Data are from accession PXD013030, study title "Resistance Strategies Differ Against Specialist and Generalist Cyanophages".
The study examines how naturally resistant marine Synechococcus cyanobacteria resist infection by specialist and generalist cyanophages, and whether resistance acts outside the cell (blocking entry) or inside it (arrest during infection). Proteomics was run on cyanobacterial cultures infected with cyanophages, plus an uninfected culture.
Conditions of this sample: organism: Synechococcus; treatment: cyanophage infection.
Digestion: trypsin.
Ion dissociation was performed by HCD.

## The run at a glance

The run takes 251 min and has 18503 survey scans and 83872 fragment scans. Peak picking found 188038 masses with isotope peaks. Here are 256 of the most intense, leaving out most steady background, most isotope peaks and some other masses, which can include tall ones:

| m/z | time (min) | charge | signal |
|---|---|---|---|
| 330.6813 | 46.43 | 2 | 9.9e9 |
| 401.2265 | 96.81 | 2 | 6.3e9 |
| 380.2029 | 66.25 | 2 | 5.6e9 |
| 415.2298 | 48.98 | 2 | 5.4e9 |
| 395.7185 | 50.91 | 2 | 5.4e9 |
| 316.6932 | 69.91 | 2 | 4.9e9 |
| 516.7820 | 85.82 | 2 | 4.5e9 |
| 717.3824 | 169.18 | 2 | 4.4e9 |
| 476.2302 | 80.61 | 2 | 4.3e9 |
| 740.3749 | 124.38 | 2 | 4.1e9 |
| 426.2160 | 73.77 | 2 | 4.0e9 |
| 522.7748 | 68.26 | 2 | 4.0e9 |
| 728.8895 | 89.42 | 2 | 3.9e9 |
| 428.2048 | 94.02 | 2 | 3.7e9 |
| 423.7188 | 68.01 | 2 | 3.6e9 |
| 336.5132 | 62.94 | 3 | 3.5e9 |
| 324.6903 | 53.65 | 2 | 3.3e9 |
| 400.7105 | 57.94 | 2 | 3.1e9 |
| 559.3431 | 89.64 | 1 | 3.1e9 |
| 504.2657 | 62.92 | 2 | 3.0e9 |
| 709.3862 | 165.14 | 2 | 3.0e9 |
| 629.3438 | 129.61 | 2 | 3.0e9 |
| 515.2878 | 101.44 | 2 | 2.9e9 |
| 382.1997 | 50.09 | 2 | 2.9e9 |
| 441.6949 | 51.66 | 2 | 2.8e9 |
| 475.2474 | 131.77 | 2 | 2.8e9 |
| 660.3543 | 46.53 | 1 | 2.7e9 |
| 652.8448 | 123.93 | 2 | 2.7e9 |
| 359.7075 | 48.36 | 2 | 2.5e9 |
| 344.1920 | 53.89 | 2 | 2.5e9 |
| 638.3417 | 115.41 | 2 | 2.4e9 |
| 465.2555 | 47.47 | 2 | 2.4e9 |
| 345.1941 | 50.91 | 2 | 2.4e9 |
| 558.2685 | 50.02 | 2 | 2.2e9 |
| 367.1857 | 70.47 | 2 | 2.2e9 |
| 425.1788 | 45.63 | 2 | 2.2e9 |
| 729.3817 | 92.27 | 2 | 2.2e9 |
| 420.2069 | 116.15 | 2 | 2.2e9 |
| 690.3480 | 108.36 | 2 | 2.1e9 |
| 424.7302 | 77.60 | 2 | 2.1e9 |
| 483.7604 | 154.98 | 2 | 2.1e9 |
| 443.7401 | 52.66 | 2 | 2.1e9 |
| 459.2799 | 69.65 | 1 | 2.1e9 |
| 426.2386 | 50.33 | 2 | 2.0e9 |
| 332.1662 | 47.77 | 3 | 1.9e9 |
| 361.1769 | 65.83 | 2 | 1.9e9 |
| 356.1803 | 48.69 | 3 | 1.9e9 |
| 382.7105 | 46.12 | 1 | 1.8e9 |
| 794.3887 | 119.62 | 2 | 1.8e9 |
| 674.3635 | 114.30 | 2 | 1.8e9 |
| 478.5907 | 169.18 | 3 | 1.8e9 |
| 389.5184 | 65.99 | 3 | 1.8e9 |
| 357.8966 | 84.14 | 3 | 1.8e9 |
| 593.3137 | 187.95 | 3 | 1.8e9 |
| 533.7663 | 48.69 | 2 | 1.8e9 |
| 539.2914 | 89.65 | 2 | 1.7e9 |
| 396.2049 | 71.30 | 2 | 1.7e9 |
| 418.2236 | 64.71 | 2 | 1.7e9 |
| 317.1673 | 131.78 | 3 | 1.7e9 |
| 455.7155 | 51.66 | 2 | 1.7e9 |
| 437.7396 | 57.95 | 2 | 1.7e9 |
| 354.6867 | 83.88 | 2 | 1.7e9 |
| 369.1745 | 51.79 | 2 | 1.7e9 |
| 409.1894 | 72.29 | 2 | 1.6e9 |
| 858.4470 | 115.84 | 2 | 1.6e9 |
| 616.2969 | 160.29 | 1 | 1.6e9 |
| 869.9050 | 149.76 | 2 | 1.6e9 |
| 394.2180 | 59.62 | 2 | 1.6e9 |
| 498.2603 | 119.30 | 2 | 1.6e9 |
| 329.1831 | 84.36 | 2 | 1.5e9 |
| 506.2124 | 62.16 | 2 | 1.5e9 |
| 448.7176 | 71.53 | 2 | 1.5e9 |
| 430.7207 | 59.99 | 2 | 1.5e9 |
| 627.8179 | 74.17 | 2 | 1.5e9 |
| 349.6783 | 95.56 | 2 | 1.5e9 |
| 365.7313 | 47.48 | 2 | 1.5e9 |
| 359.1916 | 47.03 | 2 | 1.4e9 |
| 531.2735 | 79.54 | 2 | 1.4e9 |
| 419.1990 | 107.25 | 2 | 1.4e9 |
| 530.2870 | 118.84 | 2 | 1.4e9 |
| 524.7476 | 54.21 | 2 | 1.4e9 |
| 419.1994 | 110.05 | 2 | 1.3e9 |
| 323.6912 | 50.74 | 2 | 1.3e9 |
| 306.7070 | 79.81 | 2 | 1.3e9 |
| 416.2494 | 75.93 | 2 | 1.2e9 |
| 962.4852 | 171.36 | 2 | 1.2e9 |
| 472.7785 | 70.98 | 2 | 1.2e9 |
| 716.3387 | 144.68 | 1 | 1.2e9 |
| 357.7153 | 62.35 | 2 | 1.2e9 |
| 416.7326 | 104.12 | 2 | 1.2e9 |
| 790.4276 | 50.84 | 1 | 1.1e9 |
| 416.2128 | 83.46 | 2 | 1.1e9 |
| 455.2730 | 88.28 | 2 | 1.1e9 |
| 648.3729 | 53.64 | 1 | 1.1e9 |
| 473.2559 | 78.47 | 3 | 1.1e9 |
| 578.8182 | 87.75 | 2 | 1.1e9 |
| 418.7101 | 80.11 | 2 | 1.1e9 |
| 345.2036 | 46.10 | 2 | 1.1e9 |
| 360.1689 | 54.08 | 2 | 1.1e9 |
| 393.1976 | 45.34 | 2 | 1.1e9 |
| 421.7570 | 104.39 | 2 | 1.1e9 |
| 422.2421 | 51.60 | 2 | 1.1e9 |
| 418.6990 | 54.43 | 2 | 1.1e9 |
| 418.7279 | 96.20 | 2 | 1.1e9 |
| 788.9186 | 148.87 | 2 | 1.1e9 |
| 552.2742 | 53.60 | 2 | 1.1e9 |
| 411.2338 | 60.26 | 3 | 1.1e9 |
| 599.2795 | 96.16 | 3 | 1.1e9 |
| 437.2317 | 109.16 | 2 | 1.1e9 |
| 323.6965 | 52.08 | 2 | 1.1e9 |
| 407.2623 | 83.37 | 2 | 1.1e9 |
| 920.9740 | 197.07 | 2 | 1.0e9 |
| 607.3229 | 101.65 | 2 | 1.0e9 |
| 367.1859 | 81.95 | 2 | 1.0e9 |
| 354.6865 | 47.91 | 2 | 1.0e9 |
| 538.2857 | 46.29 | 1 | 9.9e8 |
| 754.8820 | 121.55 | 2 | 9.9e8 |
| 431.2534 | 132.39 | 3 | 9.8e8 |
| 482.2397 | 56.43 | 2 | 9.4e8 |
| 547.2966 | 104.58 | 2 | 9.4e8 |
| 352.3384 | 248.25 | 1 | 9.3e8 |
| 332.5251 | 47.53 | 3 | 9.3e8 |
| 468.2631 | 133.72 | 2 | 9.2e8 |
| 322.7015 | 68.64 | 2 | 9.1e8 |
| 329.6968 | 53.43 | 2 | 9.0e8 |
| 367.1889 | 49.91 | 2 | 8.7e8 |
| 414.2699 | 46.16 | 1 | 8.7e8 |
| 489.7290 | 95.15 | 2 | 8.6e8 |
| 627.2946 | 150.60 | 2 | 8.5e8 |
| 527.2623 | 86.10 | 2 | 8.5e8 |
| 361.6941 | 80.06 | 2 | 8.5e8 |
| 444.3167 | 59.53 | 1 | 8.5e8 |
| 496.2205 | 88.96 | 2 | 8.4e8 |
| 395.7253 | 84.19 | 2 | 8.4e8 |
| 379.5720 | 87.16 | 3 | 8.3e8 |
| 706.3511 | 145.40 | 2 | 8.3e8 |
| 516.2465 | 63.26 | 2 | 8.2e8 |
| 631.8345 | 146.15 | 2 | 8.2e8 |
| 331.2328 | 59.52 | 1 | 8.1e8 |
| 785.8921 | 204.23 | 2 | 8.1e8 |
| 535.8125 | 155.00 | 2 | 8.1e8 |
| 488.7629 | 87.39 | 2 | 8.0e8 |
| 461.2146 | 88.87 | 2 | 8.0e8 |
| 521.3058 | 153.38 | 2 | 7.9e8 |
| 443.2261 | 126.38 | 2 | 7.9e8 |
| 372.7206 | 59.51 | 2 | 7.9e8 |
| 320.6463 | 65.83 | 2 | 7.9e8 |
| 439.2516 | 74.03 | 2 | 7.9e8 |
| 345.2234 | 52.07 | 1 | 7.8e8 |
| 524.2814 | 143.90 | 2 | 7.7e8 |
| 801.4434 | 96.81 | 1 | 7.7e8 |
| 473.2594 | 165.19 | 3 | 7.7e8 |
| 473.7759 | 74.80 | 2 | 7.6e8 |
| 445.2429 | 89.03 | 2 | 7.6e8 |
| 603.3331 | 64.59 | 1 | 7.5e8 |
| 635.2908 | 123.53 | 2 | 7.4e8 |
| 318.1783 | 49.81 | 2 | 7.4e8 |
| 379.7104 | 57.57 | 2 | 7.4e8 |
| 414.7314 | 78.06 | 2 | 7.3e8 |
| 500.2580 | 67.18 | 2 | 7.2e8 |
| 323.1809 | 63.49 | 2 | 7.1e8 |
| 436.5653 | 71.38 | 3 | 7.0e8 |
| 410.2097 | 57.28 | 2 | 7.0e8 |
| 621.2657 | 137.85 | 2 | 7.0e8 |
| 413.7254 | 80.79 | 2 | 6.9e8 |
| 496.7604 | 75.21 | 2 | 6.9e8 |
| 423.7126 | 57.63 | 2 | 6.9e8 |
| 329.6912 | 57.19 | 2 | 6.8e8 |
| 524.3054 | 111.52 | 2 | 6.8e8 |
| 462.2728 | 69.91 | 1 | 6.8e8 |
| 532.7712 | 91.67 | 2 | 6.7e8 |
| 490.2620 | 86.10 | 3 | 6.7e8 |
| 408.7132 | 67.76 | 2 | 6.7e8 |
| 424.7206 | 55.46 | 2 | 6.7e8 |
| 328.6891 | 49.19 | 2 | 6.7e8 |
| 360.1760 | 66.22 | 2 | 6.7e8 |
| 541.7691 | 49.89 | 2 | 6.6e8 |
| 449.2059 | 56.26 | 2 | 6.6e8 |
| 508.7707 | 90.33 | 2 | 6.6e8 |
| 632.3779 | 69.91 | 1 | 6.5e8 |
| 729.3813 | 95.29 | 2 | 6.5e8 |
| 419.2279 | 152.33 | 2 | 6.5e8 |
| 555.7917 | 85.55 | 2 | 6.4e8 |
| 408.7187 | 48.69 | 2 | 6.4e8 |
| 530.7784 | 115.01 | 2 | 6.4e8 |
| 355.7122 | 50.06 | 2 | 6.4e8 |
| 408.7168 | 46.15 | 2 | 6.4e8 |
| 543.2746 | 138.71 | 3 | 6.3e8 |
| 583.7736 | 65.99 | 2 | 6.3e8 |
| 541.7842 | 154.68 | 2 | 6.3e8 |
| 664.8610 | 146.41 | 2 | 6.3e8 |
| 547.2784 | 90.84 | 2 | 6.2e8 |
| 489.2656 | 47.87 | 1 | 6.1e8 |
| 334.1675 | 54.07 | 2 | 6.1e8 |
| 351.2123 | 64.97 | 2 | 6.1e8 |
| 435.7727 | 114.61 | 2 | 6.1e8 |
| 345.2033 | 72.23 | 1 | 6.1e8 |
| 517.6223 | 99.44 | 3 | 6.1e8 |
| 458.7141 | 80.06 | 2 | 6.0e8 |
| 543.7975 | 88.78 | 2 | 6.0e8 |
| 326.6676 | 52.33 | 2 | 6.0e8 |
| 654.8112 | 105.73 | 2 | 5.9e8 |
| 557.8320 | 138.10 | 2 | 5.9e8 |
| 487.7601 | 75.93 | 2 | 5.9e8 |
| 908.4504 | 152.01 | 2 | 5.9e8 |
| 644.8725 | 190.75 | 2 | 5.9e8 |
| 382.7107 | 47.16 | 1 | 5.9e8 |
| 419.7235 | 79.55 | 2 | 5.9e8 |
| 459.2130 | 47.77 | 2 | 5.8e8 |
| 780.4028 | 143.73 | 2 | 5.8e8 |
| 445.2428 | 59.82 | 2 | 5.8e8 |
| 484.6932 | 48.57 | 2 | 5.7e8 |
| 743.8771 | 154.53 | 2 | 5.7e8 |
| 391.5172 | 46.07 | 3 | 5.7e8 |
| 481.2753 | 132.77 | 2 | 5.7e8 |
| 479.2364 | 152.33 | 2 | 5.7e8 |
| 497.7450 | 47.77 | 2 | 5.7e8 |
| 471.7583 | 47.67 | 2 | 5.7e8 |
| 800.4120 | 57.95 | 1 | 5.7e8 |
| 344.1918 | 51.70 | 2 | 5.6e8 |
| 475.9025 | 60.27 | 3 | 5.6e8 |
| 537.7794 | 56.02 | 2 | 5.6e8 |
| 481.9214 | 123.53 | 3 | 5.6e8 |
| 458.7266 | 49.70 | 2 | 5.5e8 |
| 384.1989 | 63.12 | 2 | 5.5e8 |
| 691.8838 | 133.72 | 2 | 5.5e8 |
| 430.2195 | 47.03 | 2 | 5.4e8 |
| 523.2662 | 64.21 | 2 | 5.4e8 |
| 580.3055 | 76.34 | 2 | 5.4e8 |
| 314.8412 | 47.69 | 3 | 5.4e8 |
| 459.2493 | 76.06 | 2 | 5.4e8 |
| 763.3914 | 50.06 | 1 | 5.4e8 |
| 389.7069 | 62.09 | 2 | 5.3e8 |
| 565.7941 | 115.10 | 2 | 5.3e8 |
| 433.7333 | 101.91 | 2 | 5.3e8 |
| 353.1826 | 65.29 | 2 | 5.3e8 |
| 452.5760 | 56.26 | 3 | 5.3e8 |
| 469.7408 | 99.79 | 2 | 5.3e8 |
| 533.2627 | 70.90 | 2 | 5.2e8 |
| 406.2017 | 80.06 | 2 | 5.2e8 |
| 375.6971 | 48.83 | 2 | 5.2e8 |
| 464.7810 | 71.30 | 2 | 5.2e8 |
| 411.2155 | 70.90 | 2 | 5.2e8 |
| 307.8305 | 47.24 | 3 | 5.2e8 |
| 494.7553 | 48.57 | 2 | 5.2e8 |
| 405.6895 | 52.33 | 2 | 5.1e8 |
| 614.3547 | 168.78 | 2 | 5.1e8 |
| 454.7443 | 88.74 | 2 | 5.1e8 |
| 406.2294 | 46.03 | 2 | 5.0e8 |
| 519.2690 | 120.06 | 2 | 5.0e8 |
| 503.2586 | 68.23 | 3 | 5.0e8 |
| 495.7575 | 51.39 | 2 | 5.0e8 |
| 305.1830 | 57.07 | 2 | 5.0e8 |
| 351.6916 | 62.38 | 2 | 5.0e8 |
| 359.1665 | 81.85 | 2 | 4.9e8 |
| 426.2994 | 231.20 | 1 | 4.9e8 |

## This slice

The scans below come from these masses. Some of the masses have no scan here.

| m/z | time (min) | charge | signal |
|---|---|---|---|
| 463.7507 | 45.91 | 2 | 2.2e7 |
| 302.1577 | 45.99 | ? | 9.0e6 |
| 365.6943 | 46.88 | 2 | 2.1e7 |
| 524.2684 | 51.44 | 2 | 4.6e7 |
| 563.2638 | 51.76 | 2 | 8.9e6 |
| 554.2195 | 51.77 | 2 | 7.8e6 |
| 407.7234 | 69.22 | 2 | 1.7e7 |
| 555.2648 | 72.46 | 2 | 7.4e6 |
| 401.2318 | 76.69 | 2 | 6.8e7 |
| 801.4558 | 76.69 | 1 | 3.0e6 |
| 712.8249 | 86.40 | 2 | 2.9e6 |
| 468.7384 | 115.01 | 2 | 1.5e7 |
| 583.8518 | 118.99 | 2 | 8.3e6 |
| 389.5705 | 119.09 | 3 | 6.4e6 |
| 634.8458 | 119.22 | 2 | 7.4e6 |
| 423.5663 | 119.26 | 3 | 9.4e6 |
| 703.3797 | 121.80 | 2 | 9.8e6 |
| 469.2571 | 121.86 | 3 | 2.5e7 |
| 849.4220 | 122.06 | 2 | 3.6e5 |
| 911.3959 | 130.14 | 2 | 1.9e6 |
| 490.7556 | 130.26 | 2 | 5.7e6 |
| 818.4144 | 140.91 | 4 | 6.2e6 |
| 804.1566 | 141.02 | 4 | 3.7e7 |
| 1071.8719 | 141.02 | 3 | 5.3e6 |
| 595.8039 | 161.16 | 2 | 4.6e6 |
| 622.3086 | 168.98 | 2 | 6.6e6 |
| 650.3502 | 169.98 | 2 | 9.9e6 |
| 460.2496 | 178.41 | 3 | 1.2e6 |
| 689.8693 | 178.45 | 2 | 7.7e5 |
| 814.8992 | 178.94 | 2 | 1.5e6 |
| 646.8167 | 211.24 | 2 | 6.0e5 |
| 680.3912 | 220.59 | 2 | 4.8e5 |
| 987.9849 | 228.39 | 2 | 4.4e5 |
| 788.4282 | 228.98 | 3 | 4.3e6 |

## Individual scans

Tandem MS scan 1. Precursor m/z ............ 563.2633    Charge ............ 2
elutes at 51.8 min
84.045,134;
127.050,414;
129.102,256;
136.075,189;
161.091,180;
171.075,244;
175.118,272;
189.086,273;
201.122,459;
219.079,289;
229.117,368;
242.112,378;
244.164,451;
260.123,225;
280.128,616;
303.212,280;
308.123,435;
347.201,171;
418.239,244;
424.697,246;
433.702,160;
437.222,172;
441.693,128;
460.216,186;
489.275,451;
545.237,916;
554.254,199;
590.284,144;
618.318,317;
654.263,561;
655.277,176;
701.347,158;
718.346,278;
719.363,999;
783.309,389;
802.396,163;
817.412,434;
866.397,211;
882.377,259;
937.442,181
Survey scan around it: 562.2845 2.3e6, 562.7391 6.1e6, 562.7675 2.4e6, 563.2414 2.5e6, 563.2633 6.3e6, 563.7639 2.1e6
Suggested sequence: TSAM(ox)TEAAATR, probability 0.99
Fragment annotation:
84.05,immonium E-H2O
161.09,a2
171.08,b2-H2O
175.12,y1
189.09,b2
219.08,internal AM(ox)
242.11,b3-H2O
260.12,b3
347.20,y3
418.24,y4
424.70,y8-H2O²⁺
433.70,y8²⁺
460.22,y9-H2O²⁺
489.28,y5
554.25,precursor-H2O²⁺
618.32,y6
701.35,y7-H2O
719.36,y7
802.40,y8-CH4SO
866.40,y8
937.44,y9

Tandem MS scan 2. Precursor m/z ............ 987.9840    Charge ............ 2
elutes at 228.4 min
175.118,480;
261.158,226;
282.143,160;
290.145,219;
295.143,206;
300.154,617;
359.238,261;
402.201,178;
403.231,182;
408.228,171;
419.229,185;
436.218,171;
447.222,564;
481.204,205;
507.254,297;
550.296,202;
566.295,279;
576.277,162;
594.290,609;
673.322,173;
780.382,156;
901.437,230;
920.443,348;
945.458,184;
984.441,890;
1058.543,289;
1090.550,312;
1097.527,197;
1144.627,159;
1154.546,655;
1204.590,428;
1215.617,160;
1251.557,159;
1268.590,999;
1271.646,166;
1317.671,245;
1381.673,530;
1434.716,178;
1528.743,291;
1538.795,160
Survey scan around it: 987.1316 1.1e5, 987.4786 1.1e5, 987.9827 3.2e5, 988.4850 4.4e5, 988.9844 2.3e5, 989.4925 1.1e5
Suggested sequence: ADIFFINGLGM(ox)ETFLDR, probability 0.99
Fragment annotation:
175.12,y1
261.16,internal IF
282.14,b3-H2O
290.15,y2
295.14,internal FF
300.15,b3
403.23,y3
408.23,internal IFF
419.23,a4
447.22,b4
550.30,y4
566.30,a5
576.28,b5-H2O
594.29,b5
780.38,y6
920.44,y8-CH4SO
984.44,y8
1090.55,y10-CH4SO
1097.53,y9
1154.55,y10
1204.59,y11-CH4SO
1251.56,y11-NH3
1268.59,y11
1317.67,y12-CH4SO
1381.67,y12
1528.74,y13

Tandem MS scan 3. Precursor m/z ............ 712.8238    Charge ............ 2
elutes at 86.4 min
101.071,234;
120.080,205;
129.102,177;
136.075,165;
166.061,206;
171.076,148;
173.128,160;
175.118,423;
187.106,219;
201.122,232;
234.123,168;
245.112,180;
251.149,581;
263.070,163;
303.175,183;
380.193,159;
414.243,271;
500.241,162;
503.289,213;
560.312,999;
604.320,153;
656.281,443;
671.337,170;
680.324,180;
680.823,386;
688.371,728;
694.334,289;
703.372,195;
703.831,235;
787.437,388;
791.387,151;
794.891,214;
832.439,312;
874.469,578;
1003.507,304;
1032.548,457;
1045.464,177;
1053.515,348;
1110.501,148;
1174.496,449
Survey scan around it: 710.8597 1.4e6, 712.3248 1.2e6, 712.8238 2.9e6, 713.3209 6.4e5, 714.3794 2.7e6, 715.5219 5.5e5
Suggested sequence: IHEESSVSSM(ox)FR, probability 0.90
Fragment annotation:
120.08,immonium F
175.12,y1
251.15,b2
380.19,b3
656.28,y11²⁺
680.82,precursor-CH4SO²⁺
1045.46,y9
1110.50,y10-CH4SO
1174.50,y10

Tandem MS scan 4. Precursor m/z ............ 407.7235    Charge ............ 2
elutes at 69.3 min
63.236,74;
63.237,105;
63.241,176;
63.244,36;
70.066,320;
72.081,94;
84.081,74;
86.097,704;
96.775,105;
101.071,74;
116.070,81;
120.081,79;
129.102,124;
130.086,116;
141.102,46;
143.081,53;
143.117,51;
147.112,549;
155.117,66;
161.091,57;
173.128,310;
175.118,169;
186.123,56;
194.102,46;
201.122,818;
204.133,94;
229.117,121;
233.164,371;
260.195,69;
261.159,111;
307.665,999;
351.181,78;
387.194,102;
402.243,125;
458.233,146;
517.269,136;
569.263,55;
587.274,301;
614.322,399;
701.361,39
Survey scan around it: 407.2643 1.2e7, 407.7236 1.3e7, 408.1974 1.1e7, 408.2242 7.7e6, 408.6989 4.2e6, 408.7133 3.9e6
Suggested sequence: LSPDQVR, probability 0.75
Fragment annotation:
70.07,immonium P
72.08,immonium V
86.10,immonium L/I
101.07,immonium Q
173.13,a2
175.12,y1
201.12,b2
307.67,y5²⁺
351.18,y6²⁺
402.24,y3
517.27,y4
614.32,y5
701.36,y6

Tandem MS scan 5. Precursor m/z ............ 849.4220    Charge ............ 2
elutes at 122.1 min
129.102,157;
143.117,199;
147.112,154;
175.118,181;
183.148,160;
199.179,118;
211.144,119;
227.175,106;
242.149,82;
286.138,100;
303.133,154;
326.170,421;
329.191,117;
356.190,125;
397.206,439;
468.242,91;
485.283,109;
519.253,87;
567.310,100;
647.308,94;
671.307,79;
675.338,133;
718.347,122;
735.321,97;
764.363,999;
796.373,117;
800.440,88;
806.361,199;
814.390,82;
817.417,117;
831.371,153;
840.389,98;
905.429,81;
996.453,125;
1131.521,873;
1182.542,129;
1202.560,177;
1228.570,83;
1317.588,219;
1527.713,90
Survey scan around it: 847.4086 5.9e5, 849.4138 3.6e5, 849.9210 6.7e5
Suggested sequence: AVPLDAPEVANDASGSGK, probability 0.90
Fragment annotation:
129.10,y1-H2O
143.12,a2
147.11,y1
183.15,internal PL-CO
211.14,internal PL
326.17,internal PLD
397.21,internal PLDA
567.31,b6
735.32,y8
764.36,y16²⁺
806.36,y9
905.43,y10
1131.52,y12
1202.56,y13
1317.59,y14
1527.71,y16

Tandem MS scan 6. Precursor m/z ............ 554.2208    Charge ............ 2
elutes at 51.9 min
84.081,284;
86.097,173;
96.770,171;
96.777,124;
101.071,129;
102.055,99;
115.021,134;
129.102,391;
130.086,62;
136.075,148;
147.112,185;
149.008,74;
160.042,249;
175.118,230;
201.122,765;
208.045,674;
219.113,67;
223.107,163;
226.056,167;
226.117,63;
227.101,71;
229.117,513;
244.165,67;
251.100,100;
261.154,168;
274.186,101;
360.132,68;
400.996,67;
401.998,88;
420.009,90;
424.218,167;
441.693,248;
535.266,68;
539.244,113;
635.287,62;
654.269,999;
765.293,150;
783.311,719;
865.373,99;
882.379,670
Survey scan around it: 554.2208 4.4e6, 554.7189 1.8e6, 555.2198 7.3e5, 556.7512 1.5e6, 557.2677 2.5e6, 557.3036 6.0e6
Suggested sequence: unassigned

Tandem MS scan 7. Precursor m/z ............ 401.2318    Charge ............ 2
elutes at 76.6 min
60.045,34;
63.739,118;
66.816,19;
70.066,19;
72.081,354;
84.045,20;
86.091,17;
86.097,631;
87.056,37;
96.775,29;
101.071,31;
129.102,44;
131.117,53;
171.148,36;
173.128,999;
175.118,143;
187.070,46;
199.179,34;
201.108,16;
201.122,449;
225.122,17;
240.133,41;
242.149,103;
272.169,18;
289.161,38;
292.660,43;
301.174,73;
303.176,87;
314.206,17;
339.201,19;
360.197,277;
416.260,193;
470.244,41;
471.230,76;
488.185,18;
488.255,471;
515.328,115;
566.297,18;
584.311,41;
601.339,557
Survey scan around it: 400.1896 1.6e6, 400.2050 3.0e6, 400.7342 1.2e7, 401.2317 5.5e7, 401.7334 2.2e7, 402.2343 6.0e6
Suggested sequence: SLLQANR, probability 0.99
Fragment annotation:
60.05,a1
84.05,immonium Q-NH3
86.10,immonium L/I
87.06,immonium N
101.07,immonium Q
173.13,a2
175.12,y1
201.12,b2
242.15,internal LQ
289.16,y2
292.66,y5-NH3²⁺
301.17,y5²⁺
314.21,b3
360.20,y3
470.24,y4-H2O
471.23,y4-NH3
488.26,y4
584.31,y5-NH3
601.34,y5

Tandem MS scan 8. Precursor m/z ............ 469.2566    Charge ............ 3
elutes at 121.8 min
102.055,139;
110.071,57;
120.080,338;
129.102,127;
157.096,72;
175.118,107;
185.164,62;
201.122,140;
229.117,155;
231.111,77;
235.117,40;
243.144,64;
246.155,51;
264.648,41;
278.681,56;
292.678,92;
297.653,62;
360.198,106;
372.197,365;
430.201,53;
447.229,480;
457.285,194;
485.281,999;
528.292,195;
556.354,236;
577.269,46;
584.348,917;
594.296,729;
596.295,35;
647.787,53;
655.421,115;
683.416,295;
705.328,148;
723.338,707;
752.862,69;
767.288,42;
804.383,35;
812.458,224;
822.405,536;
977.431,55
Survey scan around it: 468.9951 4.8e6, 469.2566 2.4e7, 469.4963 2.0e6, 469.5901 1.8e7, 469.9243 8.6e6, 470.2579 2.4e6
Suggested sequence: RSQLVVEFSNAR, probability 0.99
Fragment annotation:
102.06,immonium E
120.08,immonium F
175.12,y1
201.12,internal VE-CO
229.12,internal VE
243.14,b4²⁺
246.16,y2
292.68,b5²⁺
297.65,y5²⁺
360.20,y3
372.20,b3
430.20,y4-NH3
447.23,y4
457.29,a4
485.28,b4
556.35,a5
577.27,y5-NH3
584.35,b5
594.30,y5
655.42,a6
683.42,b6
705.33,y6-H2O
723.34,y6
812.46,b7
822.41,y7

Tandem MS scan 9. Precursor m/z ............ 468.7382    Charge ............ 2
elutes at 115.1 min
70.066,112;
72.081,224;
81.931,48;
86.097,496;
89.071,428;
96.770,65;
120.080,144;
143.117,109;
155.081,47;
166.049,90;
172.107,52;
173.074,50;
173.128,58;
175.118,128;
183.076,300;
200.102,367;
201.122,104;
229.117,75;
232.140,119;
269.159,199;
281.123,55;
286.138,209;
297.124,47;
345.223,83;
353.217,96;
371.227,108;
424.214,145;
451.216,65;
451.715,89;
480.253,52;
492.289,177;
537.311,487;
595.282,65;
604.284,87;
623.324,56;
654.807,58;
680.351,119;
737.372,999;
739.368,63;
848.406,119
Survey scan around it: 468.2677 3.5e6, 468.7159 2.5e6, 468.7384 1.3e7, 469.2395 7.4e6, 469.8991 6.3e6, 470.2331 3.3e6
Suggested sequence: AQGGMFLGR, probability 0.99
Fragment annotation:
86.10,immonium L/I
120.08,immonium F
172.11,a2
175.12,y1
183.08,b2-NH3
200.10,b2
232.14,y2
345.22,y3
492.29,y4
623.32,y5
680.35,y6
737.37,y7
848.41,y8-NH3

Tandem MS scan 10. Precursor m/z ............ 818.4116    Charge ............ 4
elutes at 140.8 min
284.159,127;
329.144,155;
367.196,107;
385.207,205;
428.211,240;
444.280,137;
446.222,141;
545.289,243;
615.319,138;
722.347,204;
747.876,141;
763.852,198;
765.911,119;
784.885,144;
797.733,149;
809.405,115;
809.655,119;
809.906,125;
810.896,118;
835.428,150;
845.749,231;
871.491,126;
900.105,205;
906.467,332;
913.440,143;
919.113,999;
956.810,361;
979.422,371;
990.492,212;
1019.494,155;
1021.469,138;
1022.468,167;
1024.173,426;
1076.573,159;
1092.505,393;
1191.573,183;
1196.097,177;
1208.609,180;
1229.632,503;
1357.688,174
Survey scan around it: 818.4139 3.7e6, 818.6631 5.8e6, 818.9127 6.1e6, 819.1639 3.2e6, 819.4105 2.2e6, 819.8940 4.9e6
Suggested sequence: VTTTIGYGSPNK(cam)GDTAGVHGAPLGEDETVLTR, probability 0.30 or VTTTIGYGSPNKGD(cam)TAGVHGAPLGEDETVLTR, probability 0.05
The site of the modification is ambiguous.
Fragment annotation under the best match:
284.16,b3-H2O
385.21,b4-H2O
615.32,y11²⁺
747.88,y14²⁺
797.73,y23³⁺
810.90,b16²⁺
845.75,y25³⁺
900.11,y26³⁺
919.11,y27³⁺
956.81,y28³⁺
990.49,y29³⁺
1019.49,y9
1024.17,y30³⁺
1196.10,y23²⁺
1229.63,y11
1357.69,y13

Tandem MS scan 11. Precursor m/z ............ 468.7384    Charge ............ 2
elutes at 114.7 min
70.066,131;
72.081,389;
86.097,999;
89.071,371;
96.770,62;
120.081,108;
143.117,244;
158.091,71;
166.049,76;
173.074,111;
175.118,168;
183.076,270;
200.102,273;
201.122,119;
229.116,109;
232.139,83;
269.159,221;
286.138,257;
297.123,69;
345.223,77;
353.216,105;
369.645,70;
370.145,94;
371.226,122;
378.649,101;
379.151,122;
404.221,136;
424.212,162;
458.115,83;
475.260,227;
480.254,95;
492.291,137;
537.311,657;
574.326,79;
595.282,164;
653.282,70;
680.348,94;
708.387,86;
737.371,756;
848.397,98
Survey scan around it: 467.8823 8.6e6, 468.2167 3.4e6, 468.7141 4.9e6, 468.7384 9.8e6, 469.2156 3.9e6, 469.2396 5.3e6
Same precursor as scan 9 and at about the same time. Shared peaks include that scan's b2, y1, y2, y3, y4, y6 and y7.
Suggested sequence: AQGGMFLGR, probability 0.99
Fragment annotation:
86.10,immonium L/I
120.08,immonium F
158.09,y1-NH3
175.12,y1
183.08,b2-NH3
200.10,b2
232.14,y2
297.12,b4-NH3
345.22,y3
475.26,y4-NH3
492.29,y4
680.35,y6
737.37,y7
848.40,y8-NH3

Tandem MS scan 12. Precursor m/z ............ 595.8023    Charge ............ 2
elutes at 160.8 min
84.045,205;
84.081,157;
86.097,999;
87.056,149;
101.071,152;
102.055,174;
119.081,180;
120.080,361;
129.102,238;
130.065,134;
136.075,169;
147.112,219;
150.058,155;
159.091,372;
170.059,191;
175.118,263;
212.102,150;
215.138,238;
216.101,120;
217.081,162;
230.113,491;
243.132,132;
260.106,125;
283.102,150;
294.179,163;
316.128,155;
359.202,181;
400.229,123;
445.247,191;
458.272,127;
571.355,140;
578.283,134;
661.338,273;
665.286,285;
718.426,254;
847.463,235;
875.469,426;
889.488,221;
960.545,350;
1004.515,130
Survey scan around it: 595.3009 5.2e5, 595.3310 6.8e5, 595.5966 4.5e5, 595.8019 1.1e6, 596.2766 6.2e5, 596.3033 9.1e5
Suggested sequence: WETLFNPQR, probability 0.99
Fragment annotation:
84.05,immonium E-H2O
86.10,immonium L/I
87.06,immonium N
101.07,immonium Q
102.06,immonium E
120.08,immonium F
159.09,immonium W
175.12,y1
316.13,b2
400.23,y3
661.34,y5
875.47,y7
1004.52,y8
Probably co-isolated: TQLEFIVPSR [z=2] - b2 230.11, y3 359.20, y4 458.27, y5 571.36, y6 718.43, y7 847.46, y8 960.55

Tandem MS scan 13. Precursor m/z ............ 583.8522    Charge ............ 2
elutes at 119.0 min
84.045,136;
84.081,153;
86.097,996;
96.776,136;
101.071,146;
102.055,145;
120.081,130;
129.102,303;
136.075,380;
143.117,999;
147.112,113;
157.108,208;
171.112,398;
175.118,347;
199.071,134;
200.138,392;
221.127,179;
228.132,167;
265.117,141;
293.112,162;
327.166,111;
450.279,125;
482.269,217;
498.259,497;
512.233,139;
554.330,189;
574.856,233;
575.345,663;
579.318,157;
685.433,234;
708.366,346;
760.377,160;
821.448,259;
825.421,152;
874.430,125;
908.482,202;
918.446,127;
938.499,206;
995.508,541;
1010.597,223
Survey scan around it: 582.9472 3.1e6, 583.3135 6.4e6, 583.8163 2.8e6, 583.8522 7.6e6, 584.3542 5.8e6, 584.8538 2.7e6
Suggested sequence: RPIDVLVQAR, probability 0.90
Fragment annotation:
84.05,immonium Q-NH3
86.10,immonium L/I
101.07,immonium Q
157.11,y1-H2O
175.12,y1
482.27,b4
574.86,precursor-H2O²⁺
575.35,precursor-NH3²⁺
685.43,y6
1010.60,y9

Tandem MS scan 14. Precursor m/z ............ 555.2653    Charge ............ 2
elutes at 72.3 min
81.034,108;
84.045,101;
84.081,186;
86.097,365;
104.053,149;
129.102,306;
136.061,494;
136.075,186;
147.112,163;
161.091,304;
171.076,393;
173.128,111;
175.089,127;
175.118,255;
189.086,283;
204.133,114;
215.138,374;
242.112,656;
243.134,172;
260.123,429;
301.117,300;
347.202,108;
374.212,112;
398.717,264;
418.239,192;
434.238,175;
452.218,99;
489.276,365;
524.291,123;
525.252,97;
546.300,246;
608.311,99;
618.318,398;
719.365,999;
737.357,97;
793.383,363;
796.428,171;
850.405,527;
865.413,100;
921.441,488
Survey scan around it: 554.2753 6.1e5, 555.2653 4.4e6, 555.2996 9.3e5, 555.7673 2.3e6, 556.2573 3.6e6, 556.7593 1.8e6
Against scan 1, this peptide measures about 16.00 Da lighter. Shared peaks include scan 1's b2, b3, y1, y3, y4, y5, y6 and y7. Moved by the same mass: that scan's y8 to 850.41, y9 to 921.44.
Suggested sequence: TSAMTEAAATR, probability 0.99
Fragment annotation:
84.05,immonium E-H2O
104.05,immonium M
161.09,a2
171.08,b2-H2O
175.12,y1
189.09,b2
242.11,b3-H2O
260.12,b3
347.20,y3
418.24,y4
452.22,y9-H2O²⁺
489.28,y5
618.32,y6
719.37,y7
850.41,y8
921.44,y9

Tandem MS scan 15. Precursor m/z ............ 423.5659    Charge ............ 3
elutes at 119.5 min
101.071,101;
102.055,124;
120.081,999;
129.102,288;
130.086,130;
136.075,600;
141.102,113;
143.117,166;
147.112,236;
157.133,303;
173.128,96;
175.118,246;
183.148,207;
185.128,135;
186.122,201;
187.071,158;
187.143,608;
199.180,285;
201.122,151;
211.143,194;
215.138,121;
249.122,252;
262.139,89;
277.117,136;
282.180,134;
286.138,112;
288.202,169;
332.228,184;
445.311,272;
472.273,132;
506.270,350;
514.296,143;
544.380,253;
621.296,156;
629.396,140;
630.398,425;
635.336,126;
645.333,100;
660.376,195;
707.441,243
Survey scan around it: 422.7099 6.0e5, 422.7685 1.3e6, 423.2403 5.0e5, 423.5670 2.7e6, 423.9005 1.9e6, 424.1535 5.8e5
Suggested sequence: FEGEVYVLK(cam)K, probability 0.90
Fragment annotation:
102.06,immonium E
120.08,immonium F
129.10,y1-H2O
130.09,y1-NH3
136.08,immonium Y
147.11,y1
249.12,a2
277.12,b2
286.14,internal GEV
332.23,y2
445.31,y3
544.38,y4
707.44,y5

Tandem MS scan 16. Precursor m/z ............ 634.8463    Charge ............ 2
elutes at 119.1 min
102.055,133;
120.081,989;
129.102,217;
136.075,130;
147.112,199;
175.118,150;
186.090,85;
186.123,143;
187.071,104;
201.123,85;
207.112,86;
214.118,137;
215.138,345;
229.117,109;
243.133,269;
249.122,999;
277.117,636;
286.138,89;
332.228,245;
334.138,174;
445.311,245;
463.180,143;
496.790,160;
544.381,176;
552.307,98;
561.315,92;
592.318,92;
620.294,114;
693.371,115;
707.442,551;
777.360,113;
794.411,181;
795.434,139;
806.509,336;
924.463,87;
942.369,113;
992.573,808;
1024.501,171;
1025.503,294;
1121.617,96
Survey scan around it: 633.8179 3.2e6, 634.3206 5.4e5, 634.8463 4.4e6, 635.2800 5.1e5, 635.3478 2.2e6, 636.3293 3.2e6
The same neutral mass as scan 15, in a different charge state and at about the same time. Recurring here: scan 15's b2, y1, y2, y3, y4 and y5.
Suggested sequence: FEGEVYVLK(cam)K, probability 0.90
Fragment annotation:
102.06,immonium E
120.08,immonium F
129.10,y1-H2O
136.08,immonium Y
147.11,y1
187.07,internal EG
201.12,internal EV-CO
229.12,internal EV
249.12,a2
277.12,b2
286.14,internal GEV
332.23,y2
334.14,b3
445.31,y3
463.18,b4
496.79,y8²⁺
544.38,y4
552.31,y9-H2O²⁺
561.32,y9²⁺
707.44,y5
806.51,y6
992.57,y8
1121.62,y9

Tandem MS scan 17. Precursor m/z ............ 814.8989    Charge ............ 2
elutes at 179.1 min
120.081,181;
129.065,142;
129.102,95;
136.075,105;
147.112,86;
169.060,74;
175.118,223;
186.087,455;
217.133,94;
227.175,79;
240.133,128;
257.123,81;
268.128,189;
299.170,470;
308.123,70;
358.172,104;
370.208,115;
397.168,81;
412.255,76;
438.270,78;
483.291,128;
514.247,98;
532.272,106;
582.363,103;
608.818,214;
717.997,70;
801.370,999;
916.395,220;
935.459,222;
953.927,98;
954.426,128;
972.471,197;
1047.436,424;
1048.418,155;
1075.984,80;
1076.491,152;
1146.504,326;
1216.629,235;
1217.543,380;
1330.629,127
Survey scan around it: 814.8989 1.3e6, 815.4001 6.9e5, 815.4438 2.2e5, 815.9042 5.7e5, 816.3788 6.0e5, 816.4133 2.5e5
Suggested sequence: GQLLAVMDPGDIEDR, probability 0.99
Fragment annotation:
169.06,b2-NH3
175.12,y1
186.09,b2
227.18,internal LL
299.17,b3
412.26,b4
483.29,b5
532.27,y4
582.36,b6
801.37,y7
916.40,y8
1047.44,y9
1146.50,y10
1217.54,y11
1330.63,y12

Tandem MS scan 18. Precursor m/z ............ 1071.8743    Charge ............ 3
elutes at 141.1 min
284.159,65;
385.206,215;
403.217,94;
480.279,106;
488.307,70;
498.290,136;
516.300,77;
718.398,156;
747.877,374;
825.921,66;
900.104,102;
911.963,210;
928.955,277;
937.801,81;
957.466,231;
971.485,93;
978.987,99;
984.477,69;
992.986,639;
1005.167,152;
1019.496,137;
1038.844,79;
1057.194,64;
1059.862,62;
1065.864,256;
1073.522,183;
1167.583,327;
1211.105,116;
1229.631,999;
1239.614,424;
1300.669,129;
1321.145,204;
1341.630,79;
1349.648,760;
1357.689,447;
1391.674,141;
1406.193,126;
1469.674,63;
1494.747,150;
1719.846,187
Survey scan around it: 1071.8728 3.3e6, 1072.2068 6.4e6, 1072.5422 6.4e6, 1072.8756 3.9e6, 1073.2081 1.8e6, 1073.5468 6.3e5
Suggested sequence: VTTTIGYGSPNKGDTAGVHGAPLGEDETVLTR, probability 0.90
Fragment annotation:
284.16,b3-H2O
385.21,b4-H2O
403.22,b4
488.31,a5
498.29,b5-H2O
516.30,b5
747.88,y14²⁺
825.92,y16²⁺
911.96,y18²⁺
928.96,b19²⁺
957.47,b20²⁺
971.49,y29³⁺
984.48,b21-NH3²⁺
992.99,b21²⁺
1005.17,y30³⁺
1019.50,y9
1038.84,y31³⁺
1065.86,precursor-H2O³⁺
1073.52,b11-H2O
1167.58,y23²⁺
1211.11,y24²⁺
1229.63,y11
1239.61,y25²⁺
1300.67,y12
1321.15,y26²⁺
1349.65,y27²⁺
1357.69,y13
1391.67,b14
1406.19,y28²⁺
1494.75,y14
1719.85,b18

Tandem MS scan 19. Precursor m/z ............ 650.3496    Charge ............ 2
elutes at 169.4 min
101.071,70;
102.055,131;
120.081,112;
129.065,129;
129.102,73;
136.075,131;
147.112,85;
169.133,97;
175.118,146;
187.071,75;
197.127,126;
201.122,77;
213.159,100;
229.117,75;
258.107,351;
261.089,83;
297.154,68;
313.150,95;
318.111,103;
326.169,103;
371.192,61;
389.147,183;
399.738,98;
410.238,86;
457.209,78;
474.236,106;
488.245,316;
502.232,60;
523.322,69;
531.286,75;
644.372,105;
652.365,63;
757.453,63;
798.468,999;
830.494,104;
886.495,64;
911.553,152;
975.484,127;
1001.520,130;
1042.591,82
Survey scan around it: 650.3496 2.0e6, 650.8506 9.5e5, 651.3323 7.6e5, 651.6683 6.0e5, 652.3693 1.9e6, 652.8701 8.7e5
Suggested sequence: AGEMLPQALLEK, probability 0.90
Fragment annotation:
101.07,a2
102.06,immonium E
129.07,b2
129.10,y1-H2O
147.11,y1
187.07,internal GE
258.11,b3
261.09,internal EM
297.15,internal PQA
318.11,internal GEM
389.15,b4
399.74,y7²⁺
410.24,internal LPQA
474.24,a5
502.23,b5
523.32,internal PQALL
652.37,internal PQALLE
798.47,y7
911.55,y8
1042.59,y9

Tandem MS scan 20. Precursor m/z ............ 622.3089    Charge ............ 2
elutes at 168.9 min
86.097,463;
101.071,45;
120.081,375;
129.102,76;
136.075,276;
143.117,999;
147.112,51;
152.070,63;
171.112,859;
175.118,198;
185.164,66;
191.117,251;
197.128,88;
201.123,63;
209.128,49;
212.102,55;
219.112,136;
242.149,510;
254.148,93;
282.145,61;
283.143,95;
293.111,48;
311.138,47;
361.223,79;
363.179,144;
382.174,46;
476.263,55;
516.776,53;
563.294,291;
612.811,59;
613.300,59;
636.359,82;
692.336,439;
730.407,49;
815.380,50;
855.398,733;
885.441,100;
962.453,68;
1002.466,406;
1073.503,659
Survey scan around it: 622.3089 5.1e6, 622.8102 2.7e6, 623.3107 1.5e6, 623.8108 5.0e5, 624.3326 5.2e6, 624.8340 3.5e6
Suggested sequence: AVAFYESLGMR, probability 0.99
Fragment annotation:
86.10,immonium L/I
120.08,immonium F
136.08,immonium Y
143.12,a2
171.11,b2
175.12,y1
191.12,internal AF-CO
201.12,internal SL
219.11,internal AF
242.15,b3
283.14,internal FY-CO
293.11,internal YE
311.14,internal FY
363.18,y3
382.17,internal AFY
476.26,y4
563.29,y5
613.30,precursor-H2O²⁺
692.34,y6
855.40,y7
1002.47,y8
1073.50,y9

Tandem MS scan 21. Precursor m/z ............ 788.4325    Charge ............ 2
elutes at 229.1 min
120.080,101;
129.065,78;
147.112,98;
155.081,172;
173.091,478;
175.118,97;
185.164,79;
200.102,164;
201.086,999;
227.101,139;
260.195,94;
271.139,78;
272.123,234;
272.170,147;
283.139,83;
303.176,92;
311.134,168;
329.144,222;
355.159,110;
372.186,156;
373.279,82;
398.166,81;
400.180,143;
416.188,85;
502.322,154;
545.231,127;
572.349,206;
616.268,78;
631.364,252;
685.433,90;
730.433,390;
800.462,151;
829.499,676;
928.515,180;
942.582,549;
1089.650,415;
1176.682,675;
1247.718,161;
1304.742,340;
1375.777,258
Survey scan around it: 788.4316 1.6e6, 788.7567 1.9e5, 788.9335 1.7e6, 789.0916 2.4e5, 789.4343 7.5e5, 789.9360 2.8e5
Suggested sequence: AEAGASFIVVEELLK, probability 0.99
Fragment annotation:
120.08,immonium F
129.07,internal AG
147.11,y1
173.09,a2
200.10,internal AGA
201.09,b2
260.20,y2
272.12,b3
311.13,b4-H2O
329.14,b4
372.19,a5
373.28,y3
400.18,b5
502.32,y4
616.27,b7-H2O
631.36,y5
730.43,y6
829.50,y7
942.58,y8
1089.65,y9
1176.68,y10
1247.72,y11
1304.74,y12
1375.78,y13
Probably co-isolated: LVTYGVLAGSTEMIQDIGLVGAR [z=3] - y1 175.12, y3 303.18, y6 572.35, y7 685.43, y8 800.46, y9 928.52

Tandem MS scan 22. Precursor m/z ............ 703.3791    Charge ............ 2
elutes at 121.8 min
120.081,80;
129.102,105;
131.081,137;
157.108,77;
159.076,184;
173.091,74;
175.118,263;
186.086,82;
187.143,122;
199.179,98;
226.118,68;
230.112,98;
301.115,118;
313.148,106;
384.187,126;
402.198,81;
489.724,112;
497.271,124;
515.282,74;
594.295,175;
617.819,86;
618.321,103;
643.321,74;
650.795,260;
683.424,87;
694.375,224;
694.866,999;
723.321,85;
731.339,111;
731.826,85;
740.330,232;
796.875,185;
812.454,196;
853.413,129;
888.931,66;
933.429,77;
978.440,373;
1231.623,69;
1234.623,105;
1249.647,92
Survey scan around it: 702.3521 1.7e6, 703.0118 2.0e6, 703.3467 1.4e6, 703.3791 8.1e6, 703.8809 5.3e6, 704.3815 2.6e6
The same neutral mass as scan 8, at another charge and at about the same time. Shared peaks include scan 8's b6, b7, y1 and y5.
Suggested sequence: RSQLVVEFSNAR, probability 0.90
Fragment annotation:
120.08,immonium F
157.11,y1-H2O
175.12,y1
594.30,y5
683.42,b6
694.38,precursor-H2O²⁺
694.87,precursor-NH3²⁺
812.45,b7
1231.62,b11
1249.65,y11

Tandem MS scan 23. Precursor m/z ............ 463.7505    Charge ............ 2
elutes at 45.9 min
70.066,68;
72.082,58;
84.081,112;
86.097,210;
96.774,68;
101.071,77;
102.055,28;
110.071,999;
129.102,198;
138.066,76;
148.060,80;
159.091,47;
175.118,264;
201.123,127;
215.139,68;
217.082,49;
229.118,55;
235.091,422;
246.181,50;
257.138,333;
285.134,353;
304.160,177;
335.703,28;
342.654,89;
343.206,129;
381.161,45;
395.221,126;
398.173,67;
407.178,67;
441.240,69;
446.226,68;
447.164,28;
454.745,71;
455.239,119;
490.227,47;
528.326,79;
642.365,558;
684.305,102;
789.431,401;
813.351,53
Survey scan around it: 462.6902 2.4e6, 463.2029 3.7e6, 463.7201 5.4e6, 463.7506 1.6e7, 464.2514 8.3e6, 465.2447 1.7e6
Suggested sequence: HFNK(cam)PAR, probability 0.90
Fragment annotation:
70.07,immonium P
110.07,immonium H
175.12,y1
257.14,a2
285.13,b2
343.21,y3
381.16,b3-H2O
395.22,y6²⁺
454.75,precursor-H2O²⁺
455.24,precursor-NH3²⁺
528.33,y4
642.37,y5
789.43,y6

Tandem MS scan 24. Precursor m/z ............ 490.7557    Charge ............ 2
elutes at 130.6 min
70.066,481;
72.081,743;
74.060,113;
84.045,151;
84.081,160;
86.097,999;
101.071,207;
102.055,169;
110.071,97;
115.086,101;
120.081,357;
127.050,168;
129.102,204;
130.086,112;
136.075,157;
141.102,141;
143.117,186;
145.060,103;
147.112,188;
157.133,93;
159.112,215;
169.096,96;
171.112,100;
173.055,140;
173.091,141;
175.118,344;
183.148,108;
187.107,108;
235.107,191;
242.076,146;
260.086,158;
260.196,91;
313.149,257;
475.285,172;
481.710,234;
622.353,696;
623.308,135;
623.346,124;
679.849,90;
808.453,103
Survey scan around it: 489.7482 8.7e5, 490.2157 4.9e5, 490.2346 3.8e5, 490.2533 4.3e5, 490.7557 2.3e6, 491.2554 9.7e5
Suggested sequence: GDSVFSQLK, probability 0.99
Fragment annotation:
72.08,immonium V
84.05,immonium Q-NH3
84.08,immonium K-NH3
86.10,immonium L/I
101.07,immonium Q
120.08,immonium F
129.10,y1-H2O
130.09,y1-NH3
145.06,a2
147.11,y1
159.11,internal SV-CO
169.10,internal SV-H2O
173.06,b2
187.11,internal SV
235.11,internal FS
242.08,b3-H2O
260.09,b3
260.20,y2
475.29,y4
622.35,y5
808.45,y7

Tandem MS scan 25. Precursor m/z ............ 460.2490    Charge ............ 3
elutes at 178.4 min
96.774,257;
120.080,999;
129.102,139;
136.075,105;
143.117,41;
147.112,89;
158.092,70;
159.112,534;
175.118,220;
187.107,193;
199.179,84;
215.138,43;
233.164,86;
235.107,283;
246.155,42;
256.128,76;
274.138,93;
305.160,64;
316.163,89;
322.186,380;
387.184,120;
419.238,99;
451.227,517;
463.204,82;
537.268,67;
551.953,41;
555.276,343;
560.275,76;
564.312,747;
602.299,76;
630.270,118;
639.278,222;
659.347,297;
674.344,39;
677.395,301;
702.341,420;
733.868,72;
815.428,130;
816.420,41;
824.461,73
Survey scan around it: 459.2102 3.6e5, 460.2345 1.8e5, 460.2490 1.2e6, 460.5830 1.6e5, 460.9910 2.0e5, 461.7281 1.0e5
Suggested sequence: KEEPAFLLEFR, probability 0.99
Fragment annotation:
120.08,immonium F
158.09,y1-NH3
175.12,y1
305.16,y2-NH3
316.16,internal PAF
322.19,y2
387.18,b3
451.23,y3
537.27,b5-H2O
555.28,b5
564.31,y4
674.34,a6
677.40,y5
702.34,b6
815.43,b7
824.46,y6

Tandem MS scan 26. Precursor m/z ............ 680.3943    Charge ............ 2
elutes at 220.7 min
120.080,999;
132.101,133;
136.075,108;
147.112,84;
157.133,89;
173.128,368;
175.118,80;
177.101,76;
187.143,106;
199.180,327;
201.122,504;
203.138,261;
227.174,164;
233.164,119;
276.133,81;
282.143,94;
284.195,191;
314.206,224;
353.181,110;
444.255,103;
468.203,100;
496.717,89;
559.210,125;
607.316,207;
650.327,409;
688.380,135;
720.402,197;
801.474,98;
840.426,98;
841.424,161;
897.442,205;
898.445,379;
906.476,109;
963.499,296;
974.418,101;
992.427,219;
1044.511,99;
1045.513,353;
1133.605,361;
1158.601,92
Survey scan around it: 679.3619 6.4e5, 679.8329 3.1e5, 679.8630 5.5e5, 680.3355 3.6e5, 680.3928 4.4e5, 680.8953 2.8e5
Suggested sequence: LIGLGWLYAPTR, probability 0.99
Fragment annotation:
136.08,immonium Y
175.12,y1
199.18,a2
227.17,b2
284.20,b3
444.26,y4
607.32,y5
720.40,y6
906.48,y7
963.50,y8
1133.61,y10
Probably co-isolated: SLLFGPFAGFSSK [z=2] - y1 147.11, b2 201.12, b3 314.21, y8 840.43, y9 897.44, y10 1044.51

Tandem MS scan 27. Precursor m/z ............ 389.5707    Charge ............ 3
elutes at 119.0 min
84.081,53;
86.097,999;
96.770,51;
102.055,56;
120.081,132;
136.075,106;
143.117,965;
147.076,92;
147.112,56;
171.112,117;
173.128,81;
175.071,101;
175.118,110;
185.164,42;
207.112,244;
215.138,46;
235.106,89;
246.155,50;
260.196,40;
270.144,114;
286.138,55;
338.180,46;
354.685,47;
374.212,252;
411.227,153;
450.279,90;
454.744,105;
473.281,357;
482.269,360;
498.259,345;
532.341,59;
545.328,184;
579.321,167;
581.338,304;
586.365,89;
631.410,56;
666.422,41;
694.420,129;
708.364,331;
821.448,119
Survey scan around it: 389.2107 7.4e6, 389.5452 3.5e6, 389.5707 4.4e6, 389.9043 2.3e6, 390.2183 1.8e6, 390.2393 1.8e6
Suggested sequence: RPIDVLVQAR, probability 0.99
Fragment annotation:
86.10,immonium L/I
175.12,y1
246.16,y2
374.21,y3
473.28,y4
482.27,b4
581.34,b5
586.37,y5
666.42,a6
694.42,b6
Probably co-isolated: GISSLEEFRK [z=3] - y1 147.11, b2 171.11, y3 450.28, y4 579.32, y5 708.36, y6 821.45

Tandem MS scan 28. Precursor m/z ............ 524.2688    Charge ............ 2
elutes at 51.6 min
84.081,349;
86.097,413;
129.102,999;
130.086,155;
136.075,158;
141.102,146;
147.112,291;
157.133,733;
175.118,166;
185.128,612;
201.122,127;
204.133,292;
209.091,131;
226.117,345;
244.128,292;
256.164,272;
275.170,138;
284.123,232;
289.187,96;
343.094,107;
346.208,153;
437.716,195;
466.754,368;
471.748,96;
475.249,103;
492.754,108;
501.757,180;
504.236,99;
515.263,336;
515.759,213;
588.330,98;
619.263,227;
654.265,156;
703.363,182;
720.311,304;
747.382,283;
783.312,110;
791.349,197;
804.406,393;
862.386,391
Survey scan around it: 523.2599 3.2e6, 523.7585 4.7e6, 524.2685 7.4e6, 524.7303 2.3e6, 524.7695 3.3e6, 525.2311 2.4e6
Suggested sequence: DKTDIE(cam)AAK, probability 0.60
Fragment annotation:
84.08,immonium K-NH3
86.10,immonium L/I
129.10,y1-H2O
130.09,y1-NH3
147.11,y1
201.12,y2-NH3
226.12,b2-H2O
244.13,b2
289.19,y3
466.75,y8²⁺
475.25,y4
515.26,precursor-H2O²⁺
515.76,precursor-NH3²⁺
588.33,y5
703.36,y6
804.41,y7

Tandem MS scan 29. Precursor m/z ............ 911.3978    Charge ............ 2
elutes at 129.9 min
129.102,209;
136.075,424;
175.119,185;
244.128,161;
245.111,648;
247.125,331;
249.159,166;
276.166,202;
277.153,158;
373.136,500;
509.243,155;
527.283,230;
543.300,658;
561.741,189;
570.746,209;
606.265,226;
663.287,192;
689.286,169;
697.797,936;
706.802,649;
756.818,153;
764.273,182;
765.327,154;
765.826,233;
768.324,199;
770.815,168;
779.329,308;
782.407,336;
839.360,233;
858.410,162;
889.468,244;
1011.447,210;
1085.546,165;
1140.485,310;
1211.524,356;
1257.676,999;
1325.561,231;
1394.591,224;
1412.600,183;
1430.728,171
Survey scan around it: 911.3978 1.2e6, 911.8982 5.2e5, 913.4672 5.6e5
Suggested sequence: SNHGLSGDAATEANSYID, probability 0.99
Fragment annotation:
136.08,immonium Y
244.13,internal AAT
247.13,y2
249.16,internal YI-CO
277.15,internal YI
509.24,b5
561.74,b12-H2O²⁺
570.75,b12²⁺
606.27,b13²⁺
663.29,b14²⁺
697.80,b15-H2O²⁺
706.80,b15²⁺
768.32,b8
779.33,b16-H2O²⁺
839.36,b9
1011.45,b11
1140.49,b12
1211.52,b13
1325.56,b14
1394.59,b15-H2O
1412.60,b15

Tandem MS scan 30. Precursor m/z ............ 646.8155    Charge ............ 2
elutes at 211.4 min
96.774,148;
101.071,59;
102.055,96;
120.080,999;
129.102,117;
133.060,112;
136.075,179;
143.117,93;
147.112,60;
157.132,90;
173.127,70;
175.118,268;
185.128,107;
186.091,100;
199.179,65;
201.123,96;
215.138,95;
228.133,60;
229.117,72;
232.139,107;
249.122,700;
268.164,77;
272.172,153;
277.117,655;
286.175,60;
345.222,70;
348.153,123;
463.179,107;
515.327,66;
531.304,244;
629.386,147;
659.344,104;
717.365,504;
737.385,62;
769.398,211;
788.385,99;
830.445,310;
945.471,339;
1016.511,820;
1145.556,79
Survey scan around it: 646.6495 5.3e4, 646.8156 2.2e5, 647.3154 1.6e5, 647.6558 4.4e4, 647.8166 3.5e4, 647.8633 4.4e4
Suggested sequence: FEADLADWLGR, probability 0.99
Fragment annotation:
102.06,immonium E
120.08,immonium F
157.13,internal LA-CO
175.12,y1
185.13,internal LA
201.12,internal DL-CO
229.12,internal DL
232.14,y2
249.12,a2
277.12,b2
345.22,y3
348.15,b3
463.18,b4
531.30,y4
717.37,y6
830.45,y7
945.47,y8
1016.51,y9
1145.56,y10

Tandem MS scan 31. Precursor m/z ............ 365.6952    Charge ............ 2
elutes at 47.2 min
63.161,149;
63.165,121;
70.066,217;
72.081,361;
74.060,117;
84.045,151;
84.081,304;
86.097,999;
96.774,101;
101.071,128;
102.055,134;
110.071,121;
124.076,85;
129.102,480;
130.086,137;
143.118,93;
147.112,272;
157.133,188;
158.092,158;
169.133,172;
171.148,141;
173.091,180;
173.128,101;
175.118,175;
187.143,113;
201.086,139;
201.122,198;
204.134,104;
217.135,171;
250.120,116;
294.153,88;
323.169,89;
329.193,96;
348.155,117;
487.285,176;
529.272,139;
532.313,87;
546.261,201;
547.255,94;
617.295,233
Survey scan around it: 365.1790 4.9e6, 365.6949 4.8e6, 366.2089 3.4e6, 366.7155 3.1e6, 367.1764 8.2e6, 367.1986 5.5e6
Suggested sequence: LAGDQAR, probability 0.90
Fragment annotation:
84.05,immonium Q-NH3
86.10,immonium L/I
101.07,immonium Q
157.13,a2
158.09,y1-NH3
175.12,y1
546.26,y5
617.30,y6

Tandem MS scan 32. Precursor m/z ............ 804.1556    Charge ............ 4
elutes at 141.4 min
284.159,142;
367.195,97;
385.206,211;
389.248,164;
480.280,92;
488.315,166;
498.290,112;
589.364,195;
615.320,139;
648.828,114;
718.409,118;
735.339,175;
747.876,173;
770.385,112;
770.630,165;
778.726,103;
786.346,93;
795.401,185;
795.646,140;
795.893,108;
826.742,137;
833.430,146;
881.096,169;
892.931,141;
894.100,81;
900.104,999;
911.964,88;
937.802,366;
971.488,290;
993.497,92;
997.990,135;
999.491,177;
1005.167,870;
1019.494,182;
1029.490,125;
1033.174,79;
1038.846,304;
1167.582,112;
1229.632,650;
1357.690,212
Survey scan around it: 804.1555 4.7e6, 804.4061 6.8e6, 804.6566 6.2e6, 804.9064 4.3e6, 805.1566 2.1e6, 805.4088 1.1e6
The same neutral mass as scan 18, at another charge and at about the same time. Recurring here: that scan's y11, y13, y14²⁺, y18²⁺, y23²⁺, y29³⁺, y30³⁺ and y31³⁺.
Suggested sequence: VTTTIGYGSPNKGDTAGVHGAPLGEDETVLTR, probability 0.99
Fragment annotation:
284.16,b3-H2O
385.21,b4-H2O
389.25,y3
488.32,y4
498.29,b5-H2O
589.36,y5
615.32,y11²⁺
718.41,y6
747.88,y14²⁺
778.73,y23³⁺
826.74,y25³⁺
833.43,y7
881.10,y26³⁺
900.10,y27³⁺
911.96,y18²⁺
937.80,y28³⁺
971.49,y29³⁺
997.99,y20²⁺
1005.17,y30³⁺
1019.49,y9
1038.85,y31³⁺
1167.58,y23²⁺
1229.63,y11
1357.69,y13

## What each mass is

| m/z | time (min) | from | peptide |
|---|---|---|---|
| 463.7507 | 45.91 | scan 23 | HFNK(cam)PAR |
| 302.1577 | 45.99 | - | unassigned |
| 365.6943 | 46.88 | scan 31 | LAGDQAR |
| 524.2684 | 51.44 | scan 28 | DKTDIE(cam)AAK (uncertain) |
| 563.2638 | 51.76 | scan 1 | TSAM(ox)TEAAATR |
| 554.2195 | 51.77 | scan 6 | unassigned |
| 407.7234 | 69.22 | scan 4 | LSPDQVR (uncertain) |
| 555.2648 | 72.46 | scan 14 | TSAMTEAAATR |
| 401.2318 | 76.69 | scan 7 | SLLQANR |
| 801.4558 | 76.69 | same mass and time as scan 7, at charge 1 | SLLQANR |
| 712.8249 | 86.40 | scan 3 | IHEESSVSSM(ox)FR |
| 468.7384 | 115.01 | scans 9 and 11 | AQGGMFLGR |
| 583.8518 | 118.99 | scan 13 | RPIDVLVQAR |
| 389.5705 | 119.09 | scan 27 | RPIDVLVQAR |
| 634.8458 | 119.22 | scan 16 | FEGEVYVLK(cam)K |
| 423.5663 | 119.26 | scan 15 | FEGEVYVLK(cam)K |
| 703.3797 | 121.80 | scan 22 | RSQLVVEFSNAR |
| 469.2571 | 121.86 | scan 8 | RSQLVVEFSNAR |
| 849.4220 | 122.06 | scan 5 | AVPLDAPEVANDASGSGK |
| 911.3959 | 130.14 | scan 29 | SNHGLSGDAATEANSYID |
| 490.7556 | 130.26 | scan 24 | GDSVFSQLK |
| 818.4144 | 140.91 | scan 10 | VTTTIGYGSPNK(cam)GDTAGVHGAPLGEDETVLTR (only a guess) |
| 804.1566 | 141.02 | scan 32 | VTTTIGYGSPNKGDTAGVHGAPLGEDETVLTR |
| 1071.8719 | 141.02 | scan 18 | VTTTIGYGSPNKGDTAGVHGAPLGEDETVLTR |
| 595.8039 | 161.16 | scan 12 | WETLFNPQR |
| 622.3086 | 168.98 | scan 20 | AVAFYESLGMR |
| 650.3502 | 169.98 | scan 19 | AGEMLPQALLEK |
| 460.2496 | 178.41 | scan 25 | KEEPAFLLEFR |
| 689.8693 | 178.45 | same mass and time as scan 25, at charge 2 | KEEPAFLLEFR |
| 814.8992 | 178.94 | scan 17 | GQLLAVMDPGDIEDR |
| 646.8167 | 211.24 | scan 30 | FEADLADWLGR |
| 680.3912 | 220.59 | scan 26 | LIGLGWLYAPTR |
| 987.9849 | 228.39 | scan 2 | ADIFFINGLGM(ox)ETFLDR |
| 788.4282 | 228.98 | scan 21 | AEAGASFIVVEELLK |